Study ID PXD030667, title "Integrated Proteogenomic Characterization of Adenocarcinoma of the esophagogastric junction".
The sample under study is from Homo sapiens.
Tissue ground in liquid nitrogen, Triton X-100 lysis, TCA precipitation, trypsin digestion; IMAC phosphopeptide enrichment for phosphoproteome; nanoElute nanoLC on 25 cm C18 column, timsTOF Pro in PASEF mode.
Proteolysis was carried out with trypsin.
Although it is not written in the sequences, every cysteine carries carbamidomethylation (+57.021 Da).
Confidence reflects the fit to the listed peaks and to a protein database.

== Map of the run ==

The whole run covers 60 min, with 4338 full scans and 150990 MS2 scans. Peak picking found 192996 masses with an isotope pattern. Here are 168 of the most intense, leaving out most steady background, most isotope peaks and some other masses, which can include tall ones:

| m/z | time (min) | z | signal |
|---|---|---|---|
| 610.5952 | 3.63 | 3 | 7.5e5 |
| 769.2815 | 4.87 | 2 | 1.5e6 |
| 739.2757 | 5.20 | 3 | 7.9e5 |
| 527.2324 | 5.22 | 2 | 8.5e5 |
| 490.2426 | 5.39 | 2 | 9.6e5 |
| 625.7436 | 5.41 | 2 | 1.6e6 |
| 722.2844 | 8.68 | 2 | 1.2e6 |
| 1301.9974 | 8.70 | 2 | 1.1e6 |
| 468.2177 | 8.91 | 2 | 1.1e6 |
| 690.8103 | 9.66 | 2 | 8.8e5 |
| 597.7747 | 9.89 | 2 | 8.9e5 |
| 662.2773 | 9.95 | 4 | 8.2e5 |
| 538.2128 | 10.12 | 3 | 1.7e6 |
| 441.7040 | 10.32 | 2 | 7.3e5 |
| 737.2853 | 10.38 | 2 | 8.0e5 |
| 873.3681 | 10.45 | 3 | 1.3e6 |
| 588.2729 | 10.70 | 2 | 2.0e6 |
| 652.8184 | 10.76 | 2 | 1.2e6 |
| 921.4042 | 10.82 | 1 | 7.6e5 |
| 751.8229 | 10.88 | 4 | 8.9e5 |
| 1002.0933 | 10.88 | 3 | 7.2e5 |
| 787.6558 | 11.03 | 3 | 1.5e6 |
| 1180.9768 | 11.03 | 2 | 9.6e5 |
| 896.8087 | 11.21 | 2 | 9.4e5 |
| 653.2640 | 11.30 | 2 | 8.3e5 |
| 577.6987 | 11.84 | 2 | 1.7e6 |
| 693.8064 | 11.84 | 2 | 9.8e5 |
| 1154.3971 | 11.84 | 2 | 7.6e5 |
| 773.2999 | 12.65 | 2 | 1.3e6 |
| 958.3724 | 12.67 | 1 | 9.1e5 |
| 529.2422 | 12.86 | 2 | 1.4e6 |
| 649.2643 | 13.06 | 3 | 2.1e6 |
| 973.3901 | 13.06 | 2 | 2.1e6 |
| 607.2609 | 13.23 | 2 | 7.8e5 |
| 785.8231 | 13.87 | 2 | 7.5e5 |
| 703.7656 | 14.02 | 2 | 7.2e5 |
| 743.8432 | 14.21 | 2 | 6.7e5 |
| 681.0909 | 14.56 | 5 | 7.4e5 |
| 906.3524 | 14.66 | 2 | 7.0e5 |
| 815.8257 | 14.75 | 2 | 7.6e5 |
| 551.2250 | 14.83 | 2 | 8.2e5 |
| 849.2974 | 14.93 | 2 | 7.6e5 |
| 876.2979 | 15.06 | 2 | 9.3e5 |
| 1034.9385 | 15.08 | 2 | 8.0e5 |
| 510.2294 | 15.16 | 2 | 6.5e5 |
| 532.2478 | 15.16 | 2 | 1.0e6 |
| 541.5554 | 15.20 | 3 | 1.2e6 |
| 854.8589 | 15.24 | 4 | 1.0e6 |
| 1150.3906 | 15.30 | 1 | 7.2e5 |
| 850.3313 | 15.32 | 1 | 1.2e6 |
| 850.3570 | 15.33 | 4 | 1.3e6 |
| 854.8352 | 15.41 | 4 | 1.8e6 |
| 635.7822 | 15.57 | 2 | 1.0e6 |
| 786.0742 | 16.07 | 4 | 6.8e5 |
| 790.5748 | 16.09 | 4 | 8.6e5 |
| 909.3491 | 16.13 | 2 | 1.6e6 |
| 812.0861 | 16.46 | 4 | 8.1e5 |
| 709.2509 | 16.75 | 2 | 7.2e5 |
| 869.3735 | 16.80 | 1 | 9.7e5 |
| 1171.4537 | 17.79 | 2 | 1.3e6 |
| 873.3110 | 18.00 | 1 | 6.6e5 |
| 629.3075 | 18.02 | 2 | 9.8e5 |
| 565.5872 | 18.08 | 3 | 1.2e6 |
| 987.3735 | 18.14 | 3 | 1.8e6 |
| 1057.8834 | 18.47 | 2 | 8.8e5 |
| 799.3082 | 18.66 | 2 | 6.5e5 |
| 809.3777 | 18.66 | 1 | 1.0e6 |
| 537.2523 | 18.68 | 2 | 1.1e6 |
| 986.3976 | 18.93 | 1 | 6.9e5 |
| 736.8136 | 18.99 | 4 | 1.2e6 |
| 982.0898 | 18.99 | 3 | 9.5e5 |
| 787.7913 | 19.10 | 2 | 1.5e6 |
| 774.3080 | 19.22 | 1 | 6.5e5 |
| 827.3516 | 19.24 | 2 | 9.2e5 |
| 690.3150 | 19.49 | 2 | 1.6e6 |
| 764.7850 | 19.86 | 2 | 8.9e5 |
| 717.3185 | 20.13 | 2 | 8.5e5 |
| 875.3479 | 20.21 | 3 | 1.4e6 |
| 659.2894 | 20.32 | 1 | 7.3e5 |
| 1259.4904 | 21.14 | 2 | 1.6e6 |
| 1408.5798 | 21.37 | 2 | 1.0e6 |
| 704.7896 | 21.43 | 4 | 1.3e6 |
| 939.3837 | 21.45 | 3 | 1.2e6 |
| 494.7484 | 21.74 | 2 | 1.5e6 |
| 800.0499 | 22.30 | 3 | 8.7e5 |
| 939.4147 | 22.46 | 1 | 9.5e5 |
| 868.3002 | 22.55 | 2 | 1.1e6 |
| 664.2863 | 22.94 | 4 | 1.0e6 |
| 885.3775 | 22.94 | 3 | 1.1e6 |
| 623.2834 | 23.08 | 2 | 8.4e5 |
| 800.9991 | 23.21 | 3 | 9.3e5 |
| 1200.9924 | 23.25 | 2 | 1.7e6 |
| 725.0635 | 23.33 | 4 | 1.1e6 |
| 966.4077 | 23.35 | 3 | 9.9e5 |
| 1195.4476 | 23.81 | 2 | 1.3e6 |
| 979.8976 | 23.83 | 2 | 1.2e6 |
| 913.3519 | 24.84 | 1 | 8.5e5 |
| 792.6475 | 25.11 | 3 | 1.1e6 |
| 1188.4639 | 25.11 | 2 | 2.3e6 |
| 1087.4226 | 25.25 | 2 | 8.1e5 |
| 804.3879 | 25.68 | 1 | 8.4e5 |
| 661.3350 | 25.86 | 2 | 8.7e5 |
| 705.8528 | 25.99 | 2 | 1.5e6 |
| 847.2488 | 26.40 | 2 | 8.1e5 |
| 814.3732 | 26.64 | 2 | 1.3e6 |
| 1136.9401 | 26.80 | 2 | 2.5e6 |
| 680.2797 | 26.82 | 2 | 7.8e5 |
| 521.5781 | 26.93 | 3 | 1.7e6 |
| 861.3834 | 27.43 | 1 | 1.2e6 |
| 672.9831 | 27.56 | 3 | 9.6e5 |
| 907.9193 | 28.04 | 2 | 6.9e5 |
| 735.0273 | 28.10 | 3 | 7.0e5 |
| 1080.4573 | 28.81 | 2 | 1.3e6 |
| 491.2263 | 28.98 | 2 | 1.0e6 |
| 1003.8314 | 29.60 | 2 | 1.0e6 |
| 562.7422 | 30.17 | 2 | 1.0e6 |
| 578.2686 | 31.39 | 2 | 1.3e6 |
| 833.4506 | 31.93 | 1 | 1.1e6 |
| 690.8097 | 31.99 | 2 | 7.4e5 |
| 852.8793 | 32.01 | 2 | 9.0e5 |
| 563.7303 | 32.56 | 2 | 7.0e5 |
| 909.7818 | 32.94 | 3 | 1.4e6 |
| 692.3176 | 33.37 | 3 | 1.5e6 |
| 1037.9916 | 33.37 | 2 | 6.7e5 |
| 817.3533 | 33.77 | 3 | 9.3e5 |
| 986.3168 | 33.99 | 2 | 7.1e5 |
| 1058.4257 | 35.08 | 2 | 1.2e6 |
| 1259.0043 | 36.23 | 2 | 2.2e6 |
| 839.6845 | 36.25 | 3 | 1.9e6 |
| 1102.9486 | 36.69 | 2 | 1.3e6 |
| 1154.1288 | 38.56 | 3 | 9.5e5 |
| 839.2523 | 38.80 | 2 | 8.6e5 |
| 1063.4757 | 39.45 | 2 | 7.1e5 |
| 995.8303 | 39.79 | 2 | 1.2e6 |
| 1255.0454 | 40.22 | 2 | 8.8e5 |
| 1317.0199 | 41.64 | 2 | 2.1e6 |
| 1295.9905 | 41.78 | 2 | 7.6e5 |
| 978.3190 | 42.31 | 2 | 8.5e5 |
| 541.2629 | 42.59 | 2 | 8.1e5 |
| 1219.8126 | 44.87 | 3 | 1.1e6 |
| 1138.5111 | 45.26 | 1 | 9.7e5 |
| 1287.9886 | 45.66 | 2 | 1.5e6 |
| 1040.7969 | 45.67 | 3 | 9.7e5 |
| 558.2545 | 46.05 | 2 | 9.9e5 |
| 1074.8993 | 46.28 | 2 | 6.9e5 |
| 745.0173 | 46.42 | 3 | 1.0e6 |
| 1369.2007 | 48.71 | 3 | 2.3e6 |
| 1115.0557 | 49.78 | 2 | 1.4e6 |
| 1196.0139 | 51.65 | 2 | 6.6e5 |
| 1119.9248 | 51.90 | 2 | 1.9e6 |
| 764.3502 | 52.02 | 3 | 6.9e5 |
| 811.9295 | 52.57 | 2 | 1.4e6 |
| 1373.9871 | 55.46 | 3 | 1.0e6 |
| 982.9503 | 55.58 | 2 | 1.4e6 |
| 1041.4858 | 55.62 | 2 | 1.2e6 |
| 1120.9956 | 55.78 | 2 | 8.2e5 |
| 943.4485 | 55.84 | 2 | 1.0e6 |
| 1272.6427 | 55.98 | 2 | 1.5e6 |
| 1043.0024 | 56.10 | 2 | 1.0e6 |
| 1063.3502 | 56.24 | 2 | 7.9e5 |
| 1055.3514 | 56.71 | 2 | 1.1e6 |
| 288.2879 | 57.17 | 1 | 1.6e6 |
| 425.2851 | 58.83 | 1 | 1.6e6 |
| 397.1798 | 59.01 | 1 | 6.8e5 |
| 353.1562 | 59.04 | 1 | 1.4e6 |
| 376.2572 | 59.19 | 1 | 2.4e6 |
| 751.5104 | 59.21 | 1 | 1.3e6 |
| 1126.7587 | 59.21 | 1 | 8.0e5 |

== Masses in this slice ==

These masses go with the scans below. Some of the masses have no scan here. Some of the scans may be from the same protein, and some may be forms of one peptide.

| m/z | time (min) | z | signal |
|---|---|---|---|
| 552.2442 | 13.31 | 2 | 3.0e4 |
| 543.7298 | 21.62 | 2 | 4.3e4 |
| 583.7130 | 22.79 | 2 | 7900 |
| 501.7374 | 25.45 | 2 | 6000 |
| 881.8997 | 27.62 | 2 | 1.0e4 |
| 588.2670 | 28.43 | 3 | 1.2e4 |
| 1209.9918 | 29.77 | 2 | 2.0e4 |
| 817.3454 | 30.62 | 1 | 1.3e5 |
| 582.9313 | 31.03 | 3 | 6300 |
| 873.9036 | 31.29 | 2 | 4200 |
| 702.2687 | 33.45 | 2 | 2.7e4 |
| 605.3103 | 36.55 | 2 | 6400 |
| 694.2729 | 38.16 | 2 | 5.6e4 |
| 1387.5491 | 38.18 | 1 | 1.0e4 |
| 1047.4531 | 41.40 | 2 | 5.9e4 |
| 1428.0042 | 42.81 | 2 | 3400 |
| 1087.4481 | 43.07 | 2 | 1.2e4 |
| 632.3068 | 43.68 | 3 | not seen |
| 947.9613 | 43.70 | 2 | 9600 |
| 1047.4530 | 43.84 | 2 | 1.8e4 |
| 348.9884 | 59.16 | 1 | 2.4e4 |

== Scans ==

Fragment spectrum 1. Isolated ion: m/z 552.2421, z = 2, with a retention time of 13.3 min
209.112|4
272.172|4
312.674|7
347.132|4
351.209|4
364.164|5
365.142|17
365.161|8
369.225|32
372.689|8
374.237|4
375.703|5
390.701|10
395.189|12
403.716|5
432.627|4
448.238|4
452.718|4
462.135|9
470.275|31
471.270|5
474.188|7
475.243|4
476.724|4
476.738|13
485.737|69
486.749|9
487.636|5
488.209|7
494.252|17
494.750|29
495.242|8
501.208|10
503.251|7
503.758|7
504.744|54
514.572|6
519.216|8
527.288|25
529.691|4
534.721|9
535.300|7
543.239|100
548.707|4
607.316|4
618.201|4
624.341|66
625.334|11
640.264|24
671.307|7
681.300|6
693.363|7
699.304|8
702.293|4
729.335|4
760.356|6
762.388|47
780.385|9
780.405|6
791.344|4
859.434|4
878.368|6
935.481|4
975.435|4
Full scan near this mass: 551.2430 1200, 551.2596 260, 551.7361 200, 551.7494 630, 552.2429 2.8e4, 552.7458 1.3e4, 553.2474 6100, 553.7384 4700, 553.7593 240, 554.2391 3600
Call: QPSS(ph)PGPTPR (98%)
From: Alpha-1-syntrophin (SNTA1, Q13424)
Peak assignments:
272.172,y2
312.674,y6++
390.701,y8-H3PO4++
462.135,b4-H2O
470.275,y4
488.209,y9++
503.251,precursor-H3PO4++
527.288,y5
543.239,precursor-H2O++
607.316,y6-NH3
624.341,y6
693.363,y7-H3PO4
780.405,y8-H3PO4
791.344,y7
878.368,y8
975.435,y9

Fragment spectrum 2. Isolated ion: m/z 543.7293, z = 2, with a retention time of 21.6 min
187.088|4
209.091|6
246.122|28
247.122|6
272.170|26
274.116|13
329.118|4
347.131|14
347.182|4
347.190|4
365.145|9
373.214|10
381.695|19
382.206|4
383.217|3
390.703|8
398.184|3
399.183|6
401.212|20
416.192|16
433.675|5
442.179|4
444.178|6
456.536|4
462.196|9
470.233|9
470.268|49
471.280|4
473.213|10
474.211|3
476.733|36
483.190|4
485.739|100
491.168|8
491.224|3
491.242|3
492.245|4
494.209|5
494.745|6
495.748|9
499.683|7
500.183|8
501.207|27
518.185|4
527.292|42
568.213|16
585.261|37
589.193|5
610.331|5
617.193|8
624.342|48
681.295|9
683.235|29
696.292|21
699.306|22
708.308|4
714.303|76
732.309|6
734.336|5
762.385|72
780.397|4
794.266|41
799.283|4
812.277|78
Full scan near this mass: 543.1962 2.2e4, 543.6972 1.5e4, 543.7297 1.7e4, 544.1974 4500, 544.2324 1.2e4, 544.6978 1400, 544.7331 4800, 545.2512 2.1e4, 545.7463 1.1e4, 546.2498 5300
Compared with scan 1, this peptide measures about 17.03 Da lighter. Shared peaks include scan 1's y2, y4, y5 and y6.
Call: (pyro)-QPSS(ph)PGPTPR (90%); alternatively (pyro)-QPS(ph)SPGPTPR (5%)
From: Alpha-1-syntrophin (SNTA1, Q13424)
Peak assignments, assuming the first:
209.091,b2
272.170,y2
347.182,y7-H3PO4++
365.145,b4-H3PO4
373.214,y3
390.703,y8-H3PO4++
462.196,b5-H3PO4
470.268,y4
494.745,precursor-H3PO4++
527.292,y5
617.193,b6
624.342,y6
780.397,y8-H3PO4

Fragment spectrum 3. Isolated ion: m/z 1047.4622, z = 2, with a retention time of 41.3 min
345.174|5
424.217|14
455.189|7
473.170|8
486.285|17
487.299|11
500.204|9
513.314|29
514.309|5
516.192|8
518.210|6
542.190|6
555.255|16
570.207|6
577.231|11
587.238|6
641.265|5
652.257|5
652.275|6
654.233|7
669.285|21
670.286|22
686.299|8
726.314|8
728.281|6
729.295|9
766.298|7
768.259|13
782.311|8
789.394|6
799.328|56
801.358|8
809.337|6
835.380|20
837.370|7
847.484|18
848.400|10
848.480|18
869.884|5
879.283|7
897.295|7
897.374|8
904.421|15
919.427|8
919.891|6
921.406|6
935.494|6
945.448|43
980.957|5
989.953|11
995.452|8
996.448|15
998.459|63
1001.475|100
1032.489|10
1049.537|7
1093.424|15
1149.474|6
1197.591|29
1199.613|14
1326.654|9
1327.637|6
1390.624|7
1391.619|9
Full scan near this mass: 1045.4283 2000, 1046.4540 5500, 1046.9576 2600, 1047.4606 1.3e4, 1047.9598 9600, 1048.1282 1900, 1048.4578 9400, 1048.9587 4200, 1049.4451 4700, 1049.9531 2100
Call: NSTGGTSVGWDSPPAS(ph)PLQR (90%)
From: Alpha-1-syntrophin (SNTA1, Q13424)
Peak assignments:
500.204,b6-H2O
513.314,y4
587.238,b7-H2O
686.299,b8-H2O
847.484,y8-H3PO4
848.400,y7
848.480,y8-H3PO4 M+1
945.448,y8
1032.489,y9
1049.537,y10-H3PO4
1149.474,b12
1390.624,y12
1391.619,y12 M+1

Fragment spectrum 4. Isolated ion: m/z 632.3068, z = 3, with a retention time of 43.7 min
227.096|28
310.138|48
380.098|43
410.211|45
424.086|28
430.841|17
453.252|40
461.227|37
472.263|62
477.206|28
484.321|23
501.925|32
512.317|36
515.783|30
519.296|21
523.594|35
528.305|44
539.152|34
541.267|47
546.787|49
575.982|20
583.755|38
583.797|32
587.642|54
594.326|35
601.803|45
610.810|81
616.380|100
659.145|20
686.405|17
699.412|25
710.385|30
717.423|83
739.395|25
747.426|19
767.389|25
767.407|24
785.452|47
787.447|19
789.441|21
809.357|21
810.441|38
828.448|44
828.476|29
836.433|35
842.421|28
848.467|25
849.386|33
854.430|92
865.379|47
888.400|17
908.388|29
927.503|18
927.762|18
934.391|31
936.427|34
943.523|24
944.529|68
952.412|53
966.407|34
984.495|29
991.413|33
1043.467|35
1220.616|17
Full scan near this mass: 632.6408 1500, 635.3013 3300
Call: LRLES(ph)EGSPETLTNLR (90%)
From: Very-long-chain (3R)-3-hydroxyacyl-CoA dehydratase 3 (HACD3, Q9P035)
Peak assignments:
472.263,y8++
484.321,a4
512.317,b4
515.783,y9++
616.380,y5
699.412,y6-H2O
710.385,b6-H3PO4
717.423,y6
767.407,b7-H3PO4
828.448,y7-H2O
854.430,b8-H3PO4
865.379,b7
934.391,b8-H2O
943.523,y8
952.412,b8

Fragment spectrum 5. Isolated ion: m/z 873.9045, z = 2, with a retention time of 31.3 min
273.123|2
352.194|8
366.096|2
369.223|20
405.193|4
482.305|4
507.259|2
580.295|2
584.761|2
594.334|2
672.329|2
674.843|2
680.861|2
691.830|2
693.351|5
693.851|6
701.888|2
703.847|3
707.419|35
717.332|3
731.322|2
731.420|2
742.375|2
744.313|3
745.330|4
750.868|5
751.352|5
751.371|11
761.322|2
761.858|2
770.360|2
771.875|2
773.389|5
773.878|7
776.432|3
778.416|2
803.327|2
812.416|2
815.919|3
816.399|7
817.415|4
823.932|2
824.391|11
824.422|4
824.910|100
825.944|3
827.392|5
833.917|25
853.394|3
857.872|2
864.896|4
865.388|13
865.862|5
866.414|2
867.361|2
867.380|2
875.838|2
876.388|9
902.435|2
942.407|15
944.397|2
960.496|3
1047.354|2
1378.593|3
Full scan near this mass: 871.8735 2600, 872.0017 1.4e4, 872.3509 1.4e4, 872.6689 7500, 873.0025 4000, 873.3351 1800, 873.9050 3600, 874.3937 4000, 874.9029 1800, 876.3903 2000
Call: MDDNLRQS(ph)PQLPPR (99%)
From: Metaxin-3 (MTX3, Q5HYI7)
Peak assignments:
352.194,y3-NH3
369.223,y3
482.305,y4
693.351,y11++
693.851,y11++ M+1
701.888,y12-H3PO4++
707.419,y6
717.332,a6
745.330,b6
750.868,y12++
776.432,y7-H3PO4
824.910,precursor-H3PO4++
864.896,precursor-H2O++
865.388,precursor-NH3++
942.407,b8-H3PO4
1378.593,b11

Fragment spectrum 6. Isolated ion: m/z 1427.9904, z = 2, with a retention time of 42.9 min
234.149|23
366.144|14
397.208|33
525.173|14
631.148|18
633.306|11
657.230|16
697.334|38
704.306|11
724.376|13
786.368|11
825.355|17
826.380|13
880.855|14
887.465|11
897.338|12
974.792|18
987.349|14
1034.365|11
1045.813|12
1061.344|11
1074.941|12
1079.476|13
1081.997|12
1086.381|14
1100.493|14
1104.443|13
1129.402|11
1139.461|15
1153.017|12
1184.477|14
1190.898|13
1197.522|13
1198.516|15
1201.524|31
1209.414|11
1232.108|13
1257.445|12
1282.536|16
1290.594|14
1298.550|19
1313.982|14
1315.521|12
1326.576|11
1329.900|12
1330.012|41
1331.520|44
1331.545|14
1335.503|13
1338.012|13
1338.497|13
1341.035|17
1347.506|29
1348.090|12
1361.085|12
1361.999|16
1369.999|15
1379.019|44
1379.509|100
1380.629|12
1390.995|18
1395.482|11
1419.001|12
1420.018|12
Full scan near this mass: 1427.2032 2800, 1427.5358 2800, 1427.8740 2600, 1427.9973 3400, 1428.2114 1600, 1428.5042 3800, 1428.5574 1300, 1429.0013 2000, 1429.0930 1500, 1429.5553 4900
Call: none found

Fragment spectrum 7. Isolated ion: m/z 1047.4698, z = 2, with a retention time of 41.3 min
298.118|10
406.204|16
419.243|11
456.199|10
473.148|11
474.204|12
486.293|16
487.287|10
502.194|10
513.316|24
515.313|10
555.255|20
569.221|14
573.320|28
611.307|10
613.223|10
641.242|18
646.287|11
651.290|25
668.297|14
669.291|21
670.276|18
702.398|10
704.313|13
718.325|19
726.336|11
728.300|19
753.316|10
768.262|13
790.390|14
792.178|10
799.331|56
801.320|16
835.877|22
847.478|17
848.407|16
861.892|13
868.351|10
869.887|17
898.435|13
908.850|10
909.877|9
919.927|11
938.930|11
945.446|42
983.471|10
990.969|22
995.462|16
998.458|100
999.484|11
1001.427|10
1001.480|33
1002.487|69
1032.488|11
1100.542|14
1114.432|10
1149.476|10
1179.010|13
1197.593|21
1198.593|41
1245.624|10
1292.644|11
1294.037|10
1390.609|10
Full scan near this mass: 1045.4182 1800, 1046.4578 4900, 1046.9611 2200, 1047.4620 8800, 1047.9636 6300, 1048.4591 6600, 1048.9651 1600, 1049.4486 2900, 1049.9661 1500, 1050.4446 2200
Same precursor as scan 3 and at about the same time. The peaks in common include that scan's b12, y4, y7, y8, y9 and y12.
Call: NSTGGTSVGWDSPPAS(ph)PLQR (90%)
From: Alpha-1-syntrophin (SNTA1, Q13424)
Peak assignments:
513.316,y4
704.313,b8
790.390,y15-H3PO4++
847.478,y8-H3PO4
848.407,y7
945.446,y8
1032.488,y9
1149.476,b12
1292.644,y12-H3PO4
1390.609,y12

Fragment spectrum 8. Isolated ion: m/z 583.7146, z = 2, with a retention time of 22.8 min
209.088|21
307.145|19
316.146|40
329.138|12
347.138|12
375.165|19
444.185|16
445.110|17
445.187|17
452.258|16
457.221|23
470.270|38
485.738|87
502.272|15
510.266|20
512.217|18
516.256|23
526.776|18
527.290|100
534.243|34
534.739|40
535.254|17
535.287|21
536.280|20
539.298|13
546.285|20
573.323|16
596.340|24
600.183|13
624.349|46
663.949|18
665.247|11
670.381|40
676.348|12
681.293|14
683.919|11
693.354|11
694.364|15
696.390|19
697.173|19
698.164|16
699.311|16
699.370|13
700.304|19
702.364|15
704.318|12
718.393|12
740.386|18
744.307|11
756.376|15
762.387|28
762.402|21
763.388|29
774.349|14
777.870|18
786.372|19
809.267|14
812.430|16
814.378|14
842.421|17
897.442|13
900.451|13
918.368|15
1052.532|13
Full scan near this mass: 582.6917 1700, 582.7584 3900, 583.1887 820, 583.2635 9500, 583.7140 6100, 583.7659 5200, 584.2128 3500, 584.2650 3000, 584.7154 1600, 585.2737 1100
Relative to scan 2, this peptide measures about 79.97 Da heavier. The peaks in common include that scan's b2, y4, y5 and y6. Shifted by that mass: that scan's b6 to 697.173.
Call: (pyro)-QPS(ph)S(ph)PGPTPR (90%)
From: Alpha-1-syntrophin (SNTA1, Q13424)
Peak assignments:
209.088,b2
445.110,b4-H3PO4
452.258,y4-H2O
470.270,y4
510.266,y5-NH3
527.290,y5
534.739,precursor-H3PO4++
624.349,y6
697.173,b6

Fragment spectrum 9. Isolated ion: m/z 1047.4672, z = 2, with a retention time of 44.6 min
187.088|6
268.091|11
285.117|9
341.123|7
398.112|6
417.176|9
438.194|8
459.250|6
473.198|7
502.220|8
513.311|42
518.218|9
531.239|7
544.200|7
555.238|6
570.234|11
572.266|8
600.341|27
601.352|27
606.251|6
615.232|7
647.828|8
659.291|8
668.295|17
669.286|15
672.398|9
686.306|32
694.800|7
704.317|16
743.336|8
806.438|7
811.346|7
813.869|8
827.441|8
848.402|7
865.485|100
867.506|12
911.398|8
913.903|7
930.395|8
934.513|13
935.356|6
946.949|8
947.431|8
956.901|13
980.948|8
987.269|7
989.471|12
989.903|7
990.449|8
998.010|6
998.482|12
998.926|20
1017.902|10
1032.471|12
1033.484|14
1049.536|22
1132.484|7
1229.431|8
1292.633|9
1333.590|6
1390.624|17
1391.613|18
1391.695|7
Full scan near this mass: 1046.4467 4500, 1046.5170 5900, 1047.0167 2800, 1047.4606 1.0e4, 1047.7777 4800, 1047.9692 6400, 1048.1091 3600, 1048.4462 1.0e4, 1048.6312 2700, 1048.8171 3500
Same precursor as scan 7, but 3 min later. A modification may sit on another residue here, which would move the fragments between the two sites. The peaks in common include scan 7's b8, y4, y9 and y12.
Call: NSTGGTSVGWDS(ph)PPASPLQR (98%)
From: Alpha-1-syntrophin (SNTA1, Q13424)
Peak assignments:
285.117,b3-H2O
417.176,b5
513.311,y4
518.218,b6
600.341,y5
686.306,b8-H2O
704.317,b8
743.336,b9-H2O
865.485,y8
930.395,b10-NH3
934.513,y9-H3PO4
946.949,y18++
947.431,b10
990.449,y19++
998.482,precursor-H3PO4++
1032.471,y9
1049.536,y10-H3PO4
1229.431,b12
1292.633,y12-H3PO4
1333.590,y11
1390.624,y12
1391.695,y13-H3PO4

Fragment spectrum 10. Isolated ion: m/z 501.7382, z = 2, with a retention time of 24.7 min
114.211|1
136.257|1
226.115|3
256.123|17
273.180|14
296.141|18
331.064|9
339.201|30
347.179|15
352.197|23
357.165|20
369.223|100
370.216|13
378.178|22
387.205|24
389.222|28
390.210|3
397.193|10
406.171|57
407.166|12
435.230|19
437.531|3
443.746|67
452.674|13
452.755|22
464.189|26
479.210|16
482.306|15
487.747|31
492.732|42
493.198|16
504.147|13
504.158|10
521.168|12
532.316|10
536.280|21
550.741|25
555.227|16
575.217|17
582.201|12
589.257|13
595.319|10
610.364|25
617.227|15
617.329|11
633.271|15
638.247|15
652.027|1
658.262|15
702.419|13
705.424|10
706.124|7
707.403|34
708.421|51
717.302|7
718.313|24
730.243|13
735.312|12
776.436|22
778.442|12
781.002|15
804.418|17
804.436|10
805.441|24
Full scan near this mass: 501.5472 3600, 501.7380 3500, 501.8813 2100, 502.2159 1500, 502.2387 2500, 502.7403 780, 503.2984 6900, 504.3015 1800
Call: QS(ph)PQLPPR (99%)
From: Metaxin-3 (MTX3, Q5HYI7)
Peak assignments:
339.201,int PQL
352.197,y3-NH3
369.223,y3
452.755,precursor-H3PO4++
482.306,y4
492.732,precursor-H2O++
504.147,b4-NH3
521.168,b4
536.280,b5-H3PO4
610.364,y5
617.227,b5-NH3
776.436,y7-H3PO4

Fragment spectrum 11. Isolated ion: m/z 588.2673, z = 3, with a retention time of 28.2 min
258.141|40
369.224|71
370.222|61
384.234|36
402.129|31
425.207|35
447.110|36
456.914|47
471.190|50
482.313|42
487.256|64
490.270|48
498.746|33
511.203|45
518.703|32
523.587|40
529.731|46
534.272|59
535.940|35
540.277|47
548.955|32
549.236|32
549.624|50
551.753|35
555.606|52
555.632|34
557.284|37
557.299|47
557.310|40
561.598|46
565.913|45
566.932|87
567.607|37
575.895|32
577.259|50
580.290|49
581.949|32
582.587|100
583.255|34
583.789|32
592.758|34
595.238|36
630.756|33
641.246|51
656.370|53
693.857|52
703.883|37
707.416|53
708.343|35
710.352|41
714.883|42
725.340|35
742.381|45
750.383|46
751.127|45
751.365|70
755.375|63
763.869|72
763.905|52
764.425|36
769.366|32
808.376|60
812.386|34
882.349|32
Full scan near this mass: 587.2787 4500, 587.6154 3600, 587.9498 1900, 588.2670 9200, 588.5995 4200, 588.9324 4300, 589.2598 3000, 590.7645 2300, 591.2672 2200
Compared with scan 5, this peptide measures about 15.99 Da heavier. Shared peaks include that scan's y3, y4 and y6.
Call: M(ox)DDNLRQS(ph)PQLPPR (90%)
From: Metaxin-3 (MTX3, Q5HYI7)
Peak assignments:
369.224,y3
482.313,y4
555.606,precursor-H3PO4+++
566.932,precursor-CH4SO+++
582.587,precursor-NH3+++
641.246,b10++
707.416,y6
808.376,y13++

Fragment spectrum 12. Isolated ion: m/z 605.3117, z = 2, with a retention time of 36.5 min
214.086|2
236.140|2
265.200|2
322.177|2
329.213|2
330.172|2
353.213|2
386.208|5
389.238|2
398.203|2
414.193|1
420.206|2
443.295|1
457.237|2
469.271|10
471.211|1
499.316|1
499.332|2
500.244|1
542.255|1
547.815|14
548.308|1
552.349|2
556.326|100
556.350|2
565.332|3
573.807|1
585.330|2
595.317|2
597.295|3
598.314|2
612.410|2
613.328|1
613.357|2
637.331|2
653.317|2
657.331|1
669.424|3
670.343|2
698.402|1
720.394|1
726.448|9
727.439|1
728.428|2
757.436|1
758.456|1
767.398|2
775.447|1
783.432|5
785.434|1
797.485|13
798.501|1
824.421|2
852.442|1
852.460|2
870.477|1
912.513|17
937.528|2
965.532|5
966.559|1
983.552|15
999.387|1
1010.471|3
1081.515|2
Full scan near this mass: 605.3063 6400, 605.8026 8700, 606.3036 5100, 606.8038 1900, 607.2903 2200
Call: KADAGGLGIS(ph)IK (99%)
From: Alpha-1-syntrophin (SNTA1, Q13424)
Peak assignments:
329.213,y3-H3PO4
386.208,b4
499.316,y5-H3PO4
500.244,b6
556.326,precursor-H3PO4++
585.330,a7
595.317,b7-H2O
597.295,y5
612.410,y6-H3PO4
613.328,b7
653.317,b8-NH3
669.424,y7-H3PO4
670.343,b8
726.448,y8-H3PO4
767.398,y7
783.432,b9
797.485,y9-H3PO4
824.421,y8
852.460,b10-H3PO4
912.513,y10-H3PO4
965.532,b11-H3PO4
983.552,y11-H3PO4
1010.471,y10
1081.515,y11

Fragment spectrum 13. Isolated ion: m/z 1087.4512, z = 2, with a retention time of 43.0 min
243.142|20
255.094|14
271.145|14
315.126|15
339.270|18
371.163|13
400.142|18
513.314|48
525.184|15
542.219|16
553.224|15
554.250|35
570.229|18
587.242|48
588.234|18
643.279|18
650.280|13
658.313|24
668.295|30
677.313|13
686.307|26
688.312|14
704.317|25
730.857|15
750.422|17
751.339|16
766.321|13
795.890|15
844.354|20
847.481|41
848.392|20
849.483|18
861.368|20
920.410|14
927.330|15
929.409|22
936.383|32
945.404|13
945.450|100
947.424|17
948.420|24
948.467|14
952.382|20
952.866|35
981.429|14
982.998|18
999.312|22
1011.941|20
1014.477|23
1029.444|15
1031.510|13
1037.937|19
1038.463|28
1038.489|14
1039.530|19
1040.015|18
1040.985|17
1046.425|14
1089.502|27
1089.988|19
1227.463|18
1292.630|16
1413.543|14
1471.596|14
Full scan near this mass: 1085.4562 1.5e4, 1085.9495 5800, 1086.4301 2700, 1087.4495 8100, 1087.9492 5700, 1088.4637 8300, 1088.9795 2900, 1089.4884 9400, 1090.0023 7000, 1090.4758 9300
Relative to scan 7, the neutral mass is about 79.96 Da heavier. Shared peaks include scan 7's b8, y4, y7 and y8.
Call: NSTGGTSVGWDS(ph)PPAS(ph)PLQR (95%)
From: Alpha-1-syntrophin (SNTA1, Q13424)
Peak assignments:
400.142,b5-NH3
513.314,y4
587.242,b7-H2O
588.234,b7-NH3
643.279,int PPAS(ph)PL
686.307,b8-H2O
704.317,b8
750.422,y7-H3PO4
751.339,y6
847.481,y8-H3PO4
848.392,y7
929.409,b10-H2O
936.383,y17++
945.450,y8
947.424,b10
981.429,y19-H3PO4++
1014.477,y9-H3PO4
1038.463,precursor-H3PO4++
1227.463,y10
1413.543,y11

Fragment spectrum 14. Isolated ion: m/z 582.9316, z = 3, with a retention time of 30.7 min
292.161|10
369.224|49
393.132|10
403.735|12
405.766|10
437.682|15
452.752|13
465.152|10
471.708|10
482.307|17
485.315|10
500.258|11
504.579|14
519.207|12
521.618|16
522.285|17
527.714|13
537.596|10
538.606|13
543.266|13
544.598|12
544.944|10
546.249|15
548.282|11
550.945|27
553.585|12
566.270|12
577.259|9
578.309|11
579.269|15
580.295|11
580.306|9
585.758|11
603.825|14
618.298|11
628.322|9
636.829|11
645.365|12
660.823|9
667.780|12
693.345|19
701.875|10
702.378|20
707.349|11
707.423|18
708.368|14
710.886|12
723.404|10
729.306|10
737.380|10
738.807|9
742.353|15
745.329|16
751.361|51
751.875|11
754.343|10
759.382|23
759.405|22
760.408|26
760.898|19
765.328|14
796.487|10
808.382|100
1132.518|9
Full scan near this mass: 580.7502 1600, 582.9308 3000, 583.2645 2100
The same neutral mass as scan 5, in a different charge state. The peaks in common include scan 5's b6, y3, y4 and y6.
Call: MDDNLRQS(ph)PQLPPR (99%)
From: Metaxin-3 (MTX3, Q5HYI7)
Peak assignments:
369.224,y3
452.752,y8-H3PO4++
471.708,b8-H3PO4++
482.307,y4
577.259,precursor-NH3+++
701.875,y12-H3PO4++
707.423,y6
742.353,y12-NH3++
745.329,b6
808.382,y13++

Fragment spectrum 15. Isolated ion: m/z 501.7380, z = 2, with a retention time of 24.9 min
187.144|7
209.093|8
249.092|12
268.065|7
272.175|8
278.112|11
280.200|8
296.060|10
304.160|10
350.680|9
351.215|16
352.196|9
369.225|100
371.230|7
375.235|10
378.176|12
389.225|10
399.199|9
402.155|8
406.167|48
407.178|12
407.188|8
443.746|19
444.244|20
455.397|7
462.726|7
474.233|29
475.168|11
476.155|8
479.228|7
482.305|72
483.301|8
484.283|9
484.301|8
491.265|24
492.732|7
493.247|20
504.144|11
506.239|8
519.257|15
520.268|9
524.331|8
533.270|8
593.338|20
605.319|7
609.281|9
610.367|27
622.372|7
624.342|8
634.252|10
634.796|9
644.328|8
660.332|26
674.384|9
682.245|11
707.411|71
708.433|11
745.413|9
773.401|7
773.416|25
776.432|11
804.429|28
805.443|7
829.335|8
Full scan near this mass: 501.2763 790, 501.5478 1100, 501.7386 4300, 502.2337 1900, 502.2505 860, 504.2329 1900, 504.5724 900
The same precursor as scan 10 and at about the same time. Recurring here: that scan's y3, y4 and y5.
Call: QS(ph)PQLPPR (99%)
From: Metaxin-3 (MTX3, Q5HYI7)
Peak assignments:
268.065,a2
272.175,y2
296.060,b2
352.196,y3-NH3
369.225,y3
482.305,y4
492.732,precursor-H2O++
504.144,b4-NH3
593.338,y5-NH3
610.367,y5
634.252,b5
707.411,y6
776.432,y7-H3PO4

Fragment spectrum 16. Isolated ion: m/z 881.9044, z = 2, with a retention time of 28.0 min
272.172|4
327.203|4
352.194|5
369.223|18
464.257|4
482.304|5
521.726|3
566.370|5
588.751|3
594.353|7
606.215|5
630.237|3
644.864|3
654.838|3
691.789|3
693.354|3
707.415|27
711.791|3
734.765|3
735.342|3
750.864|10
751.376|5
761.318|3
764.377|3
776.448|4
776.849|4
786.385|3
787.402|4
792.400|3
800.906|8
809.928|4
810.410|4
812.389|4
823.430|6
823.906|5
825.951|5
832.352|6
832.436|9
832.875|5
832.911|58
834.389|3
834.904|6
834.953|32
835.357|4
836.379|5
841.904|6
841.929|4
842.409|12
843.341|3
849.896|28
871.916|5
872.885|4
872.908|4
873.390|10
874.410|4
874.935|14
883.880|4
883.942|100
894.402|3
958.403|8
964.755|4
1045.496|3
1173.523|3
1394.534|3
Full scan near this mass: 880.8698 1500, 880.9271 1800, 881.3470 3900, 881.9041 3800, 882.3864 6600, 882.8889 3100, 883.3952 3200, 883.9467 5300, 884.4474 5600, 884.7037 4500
The same neutral mass as scan 11, at another charge and at about the same time. Recurring here: that scan's y3, y4 and y6.
Call: M(ox)DDNLRQS(ph)PQLPPR (99%)
From: Metaxin-3 (MTX3, Q5HYI7)
Peak assignments:
272.172,y2
352.194,y3-NH3
369.223,y3
482.304,y4
693.354,y11++
707.415,y6
750.864,y12++
761.318,b6
832.911,precursor-H3PO4++
849.896,precursor-CH4SO++
872.885,precursor-H2O++
873.390,precursor-NH3++
874.410,y7
958.403,b8-H3PO4

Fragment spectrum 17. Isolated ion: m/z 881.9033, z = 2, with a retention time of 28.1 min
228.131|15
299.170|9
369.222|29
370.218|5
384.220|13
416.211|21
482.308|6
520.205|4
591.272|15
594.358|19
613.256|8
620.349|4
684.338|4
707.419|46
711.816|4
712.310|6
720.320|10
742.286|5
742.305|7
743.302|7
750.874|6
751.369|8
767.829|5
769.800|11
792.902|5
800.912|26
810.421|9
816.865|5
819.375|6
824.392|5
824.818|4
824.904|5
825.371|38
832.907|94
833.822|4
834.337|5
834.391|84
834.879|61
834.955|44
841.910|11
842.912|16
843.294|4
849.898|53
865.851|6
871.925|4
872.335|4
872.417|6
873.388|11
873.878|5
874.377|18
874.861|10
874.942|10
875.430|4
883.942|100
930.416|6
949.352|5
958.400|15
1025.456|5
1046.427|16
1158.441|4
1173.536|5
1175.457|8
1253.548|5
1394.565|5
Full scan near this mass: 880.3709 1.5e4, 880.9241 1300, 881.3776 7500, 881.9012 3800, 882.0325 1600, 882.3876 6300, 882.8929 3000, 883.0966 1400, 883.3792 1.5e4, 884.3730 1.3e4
The same precursor as scan 16 and at about the same time. The peaks in common include scan 16's y3, y4, y6 and y12++.
Call: M(ox)DDNLRQS(ph)PQLPPR (90%)
From: Metaxin-3 (MTX3, Q5HYI7)
Peak assignments:
369.222,y3
482.308,y4
684.338,y11-H2O++
707.419,y6
743.302,b6-H2O
750.874,y12++
751.369,y12++ M+1
832.907,precursor-H3PO4++
849.898,precursor-CH4SO++
873.388,precursor-NH3++
958.400,b8-H3PO4
1394.565,b11

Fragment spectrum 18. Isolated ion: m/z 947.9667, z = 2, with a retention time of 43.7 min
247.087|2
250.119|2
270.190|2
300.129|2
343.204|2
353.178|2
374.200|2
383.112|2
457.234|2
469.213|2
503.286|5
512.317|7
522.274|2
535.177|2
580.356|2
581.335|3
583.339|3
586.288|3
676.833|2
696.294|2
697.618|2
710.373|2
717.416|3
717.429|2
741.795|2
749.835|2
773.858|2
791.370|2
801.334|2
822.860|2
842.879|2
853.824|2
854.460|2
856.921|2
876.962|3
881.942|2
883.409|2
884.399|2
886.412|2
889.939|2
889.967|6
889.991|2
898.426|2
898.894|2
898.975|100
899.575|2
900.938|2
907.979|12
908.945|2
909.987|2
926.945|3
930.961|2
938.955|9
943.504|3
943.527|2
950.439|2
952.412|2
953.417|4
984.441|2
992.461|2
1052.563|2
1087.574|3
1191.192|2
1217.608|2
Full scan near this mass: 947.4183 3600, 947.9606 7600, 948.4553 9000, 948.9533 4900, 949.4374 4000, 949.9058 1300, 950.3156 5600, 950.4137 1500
The same neutral mass as scan 4, at another charge and at about the same time. The peaks in common include that scan's b4, b8, y6 and y8.
Call: LRLES(ph)EGSPETLTNLR (85%)
From: Very-long-chain (3R)-3-hydroxyacyl-CoA dehydratase 3 (HACD3, Q9P035)
Peak assignments:
270.190,b2
503.286,y4
512.317,b4
581.335,b5-H3PO4
710.373,b6-H3PO4
717.429,y6
898.975,precursor-H3PO4++
938.955,precursor-H2O++
943.527,y8
952.412,b8
1087.574,y10

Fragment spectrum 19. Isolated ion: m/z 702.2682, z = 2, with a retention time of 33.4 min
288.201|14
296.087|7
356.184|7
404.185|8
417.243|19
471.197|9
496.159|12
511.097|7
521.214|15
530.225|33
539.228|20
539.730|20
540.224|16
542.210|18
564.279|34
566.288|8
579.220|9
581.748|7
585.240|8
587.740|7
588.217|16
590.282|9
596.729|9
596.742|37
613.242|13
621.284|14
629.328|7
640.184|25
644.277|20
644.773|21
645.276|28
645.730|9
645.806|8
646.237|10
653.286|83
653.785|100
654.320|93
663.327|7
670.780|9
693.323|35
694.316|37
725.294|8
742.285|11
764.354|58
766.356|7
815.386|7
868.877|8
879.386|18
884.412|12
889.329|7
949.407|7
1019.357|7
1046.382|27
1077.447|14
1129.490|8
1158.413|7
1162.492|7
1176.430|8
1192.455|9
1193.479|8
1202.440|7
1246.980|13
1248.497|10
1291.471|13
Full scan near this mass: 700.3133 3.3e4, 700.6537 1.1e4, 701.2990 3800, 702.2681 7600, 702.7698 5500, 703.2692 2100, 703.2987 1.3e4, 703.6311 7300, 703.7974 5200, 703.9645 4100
Call: LDES(ph)DAEM(ox)ELR (99%)
From: Very-long-chain (3R)-3-hydroxyacyl-CoA dehydratase 3 (HACD3, Q9P035)
Peak assignments:
288.201,y2
417.243,y3
539.228,y9-H3PO4++
539.730,y9-H3PO4++ M+1
542.210,b5-H3PO4
564.279,y4
588.217,y9++
596.742,y10-H3PO4++
613.242,b6-H3PO4
640.184,b5
645.730,y10++
646.237,y10++ M+1
653.286,precursor-H3PO4++
653.785,precursor-H3PO4++ M+1
693.323,y5
742.285,b7-H3PO4
764.354,y6
815.386,y7-CH4SO
879.386,y7
889.329,b8-H3PO4
1046.382,y8
1077.447,y9-H3PO4

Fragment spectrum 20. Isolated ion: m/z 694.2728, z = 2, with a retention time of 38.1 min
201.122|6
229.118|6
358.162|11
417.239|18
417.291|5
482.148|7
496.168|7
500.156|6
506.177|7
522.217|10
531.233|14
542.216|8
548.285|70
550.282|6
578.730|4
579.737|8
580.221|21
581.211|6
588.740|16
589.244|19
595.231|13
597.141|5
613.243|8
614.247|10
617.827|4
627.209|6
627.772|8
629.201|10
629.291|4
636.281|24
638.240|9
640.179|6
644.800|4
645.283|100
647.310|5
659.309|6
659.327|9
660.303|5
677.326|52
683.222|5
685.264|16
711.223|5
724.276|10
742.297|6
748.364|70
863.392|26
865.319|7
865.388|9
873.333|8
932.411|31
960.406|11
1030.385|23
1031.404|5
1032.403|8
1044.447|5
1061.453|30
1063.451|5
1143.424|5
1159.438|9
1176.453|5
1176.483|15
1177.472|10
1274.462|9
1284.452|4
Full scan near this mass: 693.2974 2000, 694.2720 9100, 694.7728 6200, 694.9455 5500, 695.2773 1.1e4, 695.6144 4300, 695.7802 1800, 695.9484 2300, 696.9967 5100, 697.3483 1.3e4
Against scan 19, the neutral mass is about 15.99 Da lighter. Shared peaks include that scan's b5 and y3. Moved by the same mass: that scan's y4 to 548.285, y5 to 677.326, y6 to 748.364, y7 to 863.392, y8 to 1030.385.
Call: LDES(ph)DAEMELR (99%)
From: Very-long-chain (3R)-3-hydroxyacyl-CoA dehydratase 3 (HACD3, Q9P035)
Peak assignments:
201.122,a2
229.118,b2
358.162,b3
417.239,y3
531.233,y9-H3PO4++
542.216,b5-H3PO4
548.285,y4
580.221,y9++
588.740,y10-H3PO4++
589.244,y10-H3PO4++ M+1
613.243,b6-H3PO4
640.179,b5
645.283,precursor-H3PO4++
659.327,y5-H2O
660.303,y5-NH3
677.326,y5
683.222,a6
685.264,precursor-H2O++
711.223,b6
742.297,b7-H3PO4
748.364,y6
863.392,y7
873.333,b8-H3PO4
932.411,y8-H3PO4
1030.385,y8
1061.453,y9-H3PO4
1159.438,y9
1176.483,y10-H3PO4
1274.462,y10

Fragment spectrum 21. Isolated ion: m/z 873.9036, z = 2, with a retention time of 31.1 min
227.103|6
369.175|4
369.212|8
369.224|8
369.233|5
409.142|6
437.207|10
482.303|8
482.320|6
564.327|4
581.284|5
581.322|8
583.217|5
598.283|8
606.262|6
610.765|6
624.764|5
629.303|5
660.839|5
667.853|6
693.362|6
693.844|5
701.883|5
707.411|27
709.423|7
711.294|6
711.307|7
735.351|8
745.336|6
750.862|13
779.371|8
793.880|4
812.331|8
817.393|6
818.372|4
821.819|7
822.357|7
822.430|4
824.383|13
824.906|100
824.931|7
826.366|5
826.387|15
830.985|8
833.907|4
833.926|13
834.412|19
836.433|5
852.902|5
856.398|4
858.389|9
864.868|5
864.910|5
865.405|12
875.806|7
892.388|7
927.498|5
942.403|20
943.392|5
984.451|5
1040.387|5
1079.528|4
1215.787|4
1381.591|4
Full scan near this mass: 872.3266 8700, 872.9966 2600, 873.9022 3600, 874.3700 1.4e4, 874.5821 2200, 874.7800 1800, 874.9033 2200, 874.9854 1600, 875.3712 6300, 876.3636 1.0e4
The same precursor as scan 5 and at about the same time. The peaks in common include that scan's b6, y3, y4, y6, y11++ and y12++.
Call: MDDNLRQS(ph)PQLPPR (90%)
From: Metaxin-3 (MTX3, Q5HYI7)
Peak assignments:
369.224,y3
482.303,y4
693.362,y11++
701.883,y12-H3PO4++
707.411,y6
745.336,b6
750.862,y12++
824.906,precursor-H3PO4++
856.398,y7-H2O
864.910,precursor-H2O++
865.405,precursor-NH3++
942.403,b8-H3PO4
984.451,y8-H2O
1040.387,b8

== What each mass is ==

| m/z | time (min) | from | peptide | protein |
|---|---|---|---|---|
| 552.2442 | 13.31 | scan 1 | QPSS(ph)PGPTPR | SNTA1 |
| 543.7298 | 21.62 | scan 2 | (pyro)-QPSS(ph)PGPTPR (site uncertain) | SNTA1 |
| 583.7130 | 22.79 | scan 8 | (pyro)-QPS(ph)S(ph)PGPTPR | SNTA1 |
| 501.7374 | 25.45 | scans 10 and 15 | QS(ph)PQLPPR | MTX3 |
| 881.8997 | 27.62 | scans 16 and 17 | M(ox)DDNLRQS(ph)PQLPPR | MTX3 |
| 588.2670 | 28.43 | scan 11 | M(ox)DDNLRQS(ph)PQLPPR | MTX3 |
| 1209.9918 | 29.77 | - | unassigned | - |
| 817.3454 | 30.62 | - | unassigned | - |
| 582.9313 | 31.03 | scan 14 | MDDNLRQS(ph)PQLPPR | MTX3 |
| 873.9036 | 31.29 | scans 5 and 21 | MDDNLRQS(ph)PQLPPR | MTX3 |
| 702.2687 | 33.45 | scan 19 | LDES(ph)DAEM(ox)ELR | HACD3 |
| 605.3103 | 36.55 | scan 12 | KADAGGLGIS(ph)IK | SNTA1 |
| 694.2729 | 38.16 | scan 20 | LDES(ph)DAEMELR | HACD3 |
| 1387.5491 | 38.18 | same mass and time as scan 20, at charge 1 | LDES(ph)DAEMELR | HACD3 |
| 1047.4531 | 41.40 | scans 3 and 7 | NSTGGTSVGWDSPPAS(ph)PLQR | SNTA1 |
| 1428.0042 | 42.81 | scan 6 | unassigned | - |
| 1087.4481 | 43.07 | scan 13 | NSTGGTSVGWDS(ph)PPAS(ph)PLQR | SNTA1 |
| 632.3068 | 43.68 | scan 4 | LRLES(ph)EGSPETLTNLR | HACD3 |
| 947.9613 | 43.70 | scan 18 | LRLES(ph)EGSPETLTNLR | HACD3 |
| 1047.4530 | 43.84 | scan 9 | NSTGGTSVGWDS(ph)PPASPLQR | SNTA1 |
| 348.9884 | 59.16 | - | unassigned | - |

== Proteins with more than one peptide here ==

- Scans 1, 2, 3, 7, 8, 9, 12 and 13: 3 peptides of Alpha-1-syntrophin (SNTA1, Q13424). These scans cover residues 92-103 and 178-207 of its 505 residues.
- Scans 4, 18, 19 and 20: 2 peptides of Very-long-chain (3R)-3-hydroxyacyl-CoA dehydratase 3 (HACD3, Q9P035). These scans cover residues 111-121 and 131-146 of its 362 residues.
- Scans 5, 10, 11, 14, 15, 16, 17 and 21: 2 peptides of Metaxin-3 (MTX3, Q5HYI7). These scans cover residues 277-290 of its 312 residues.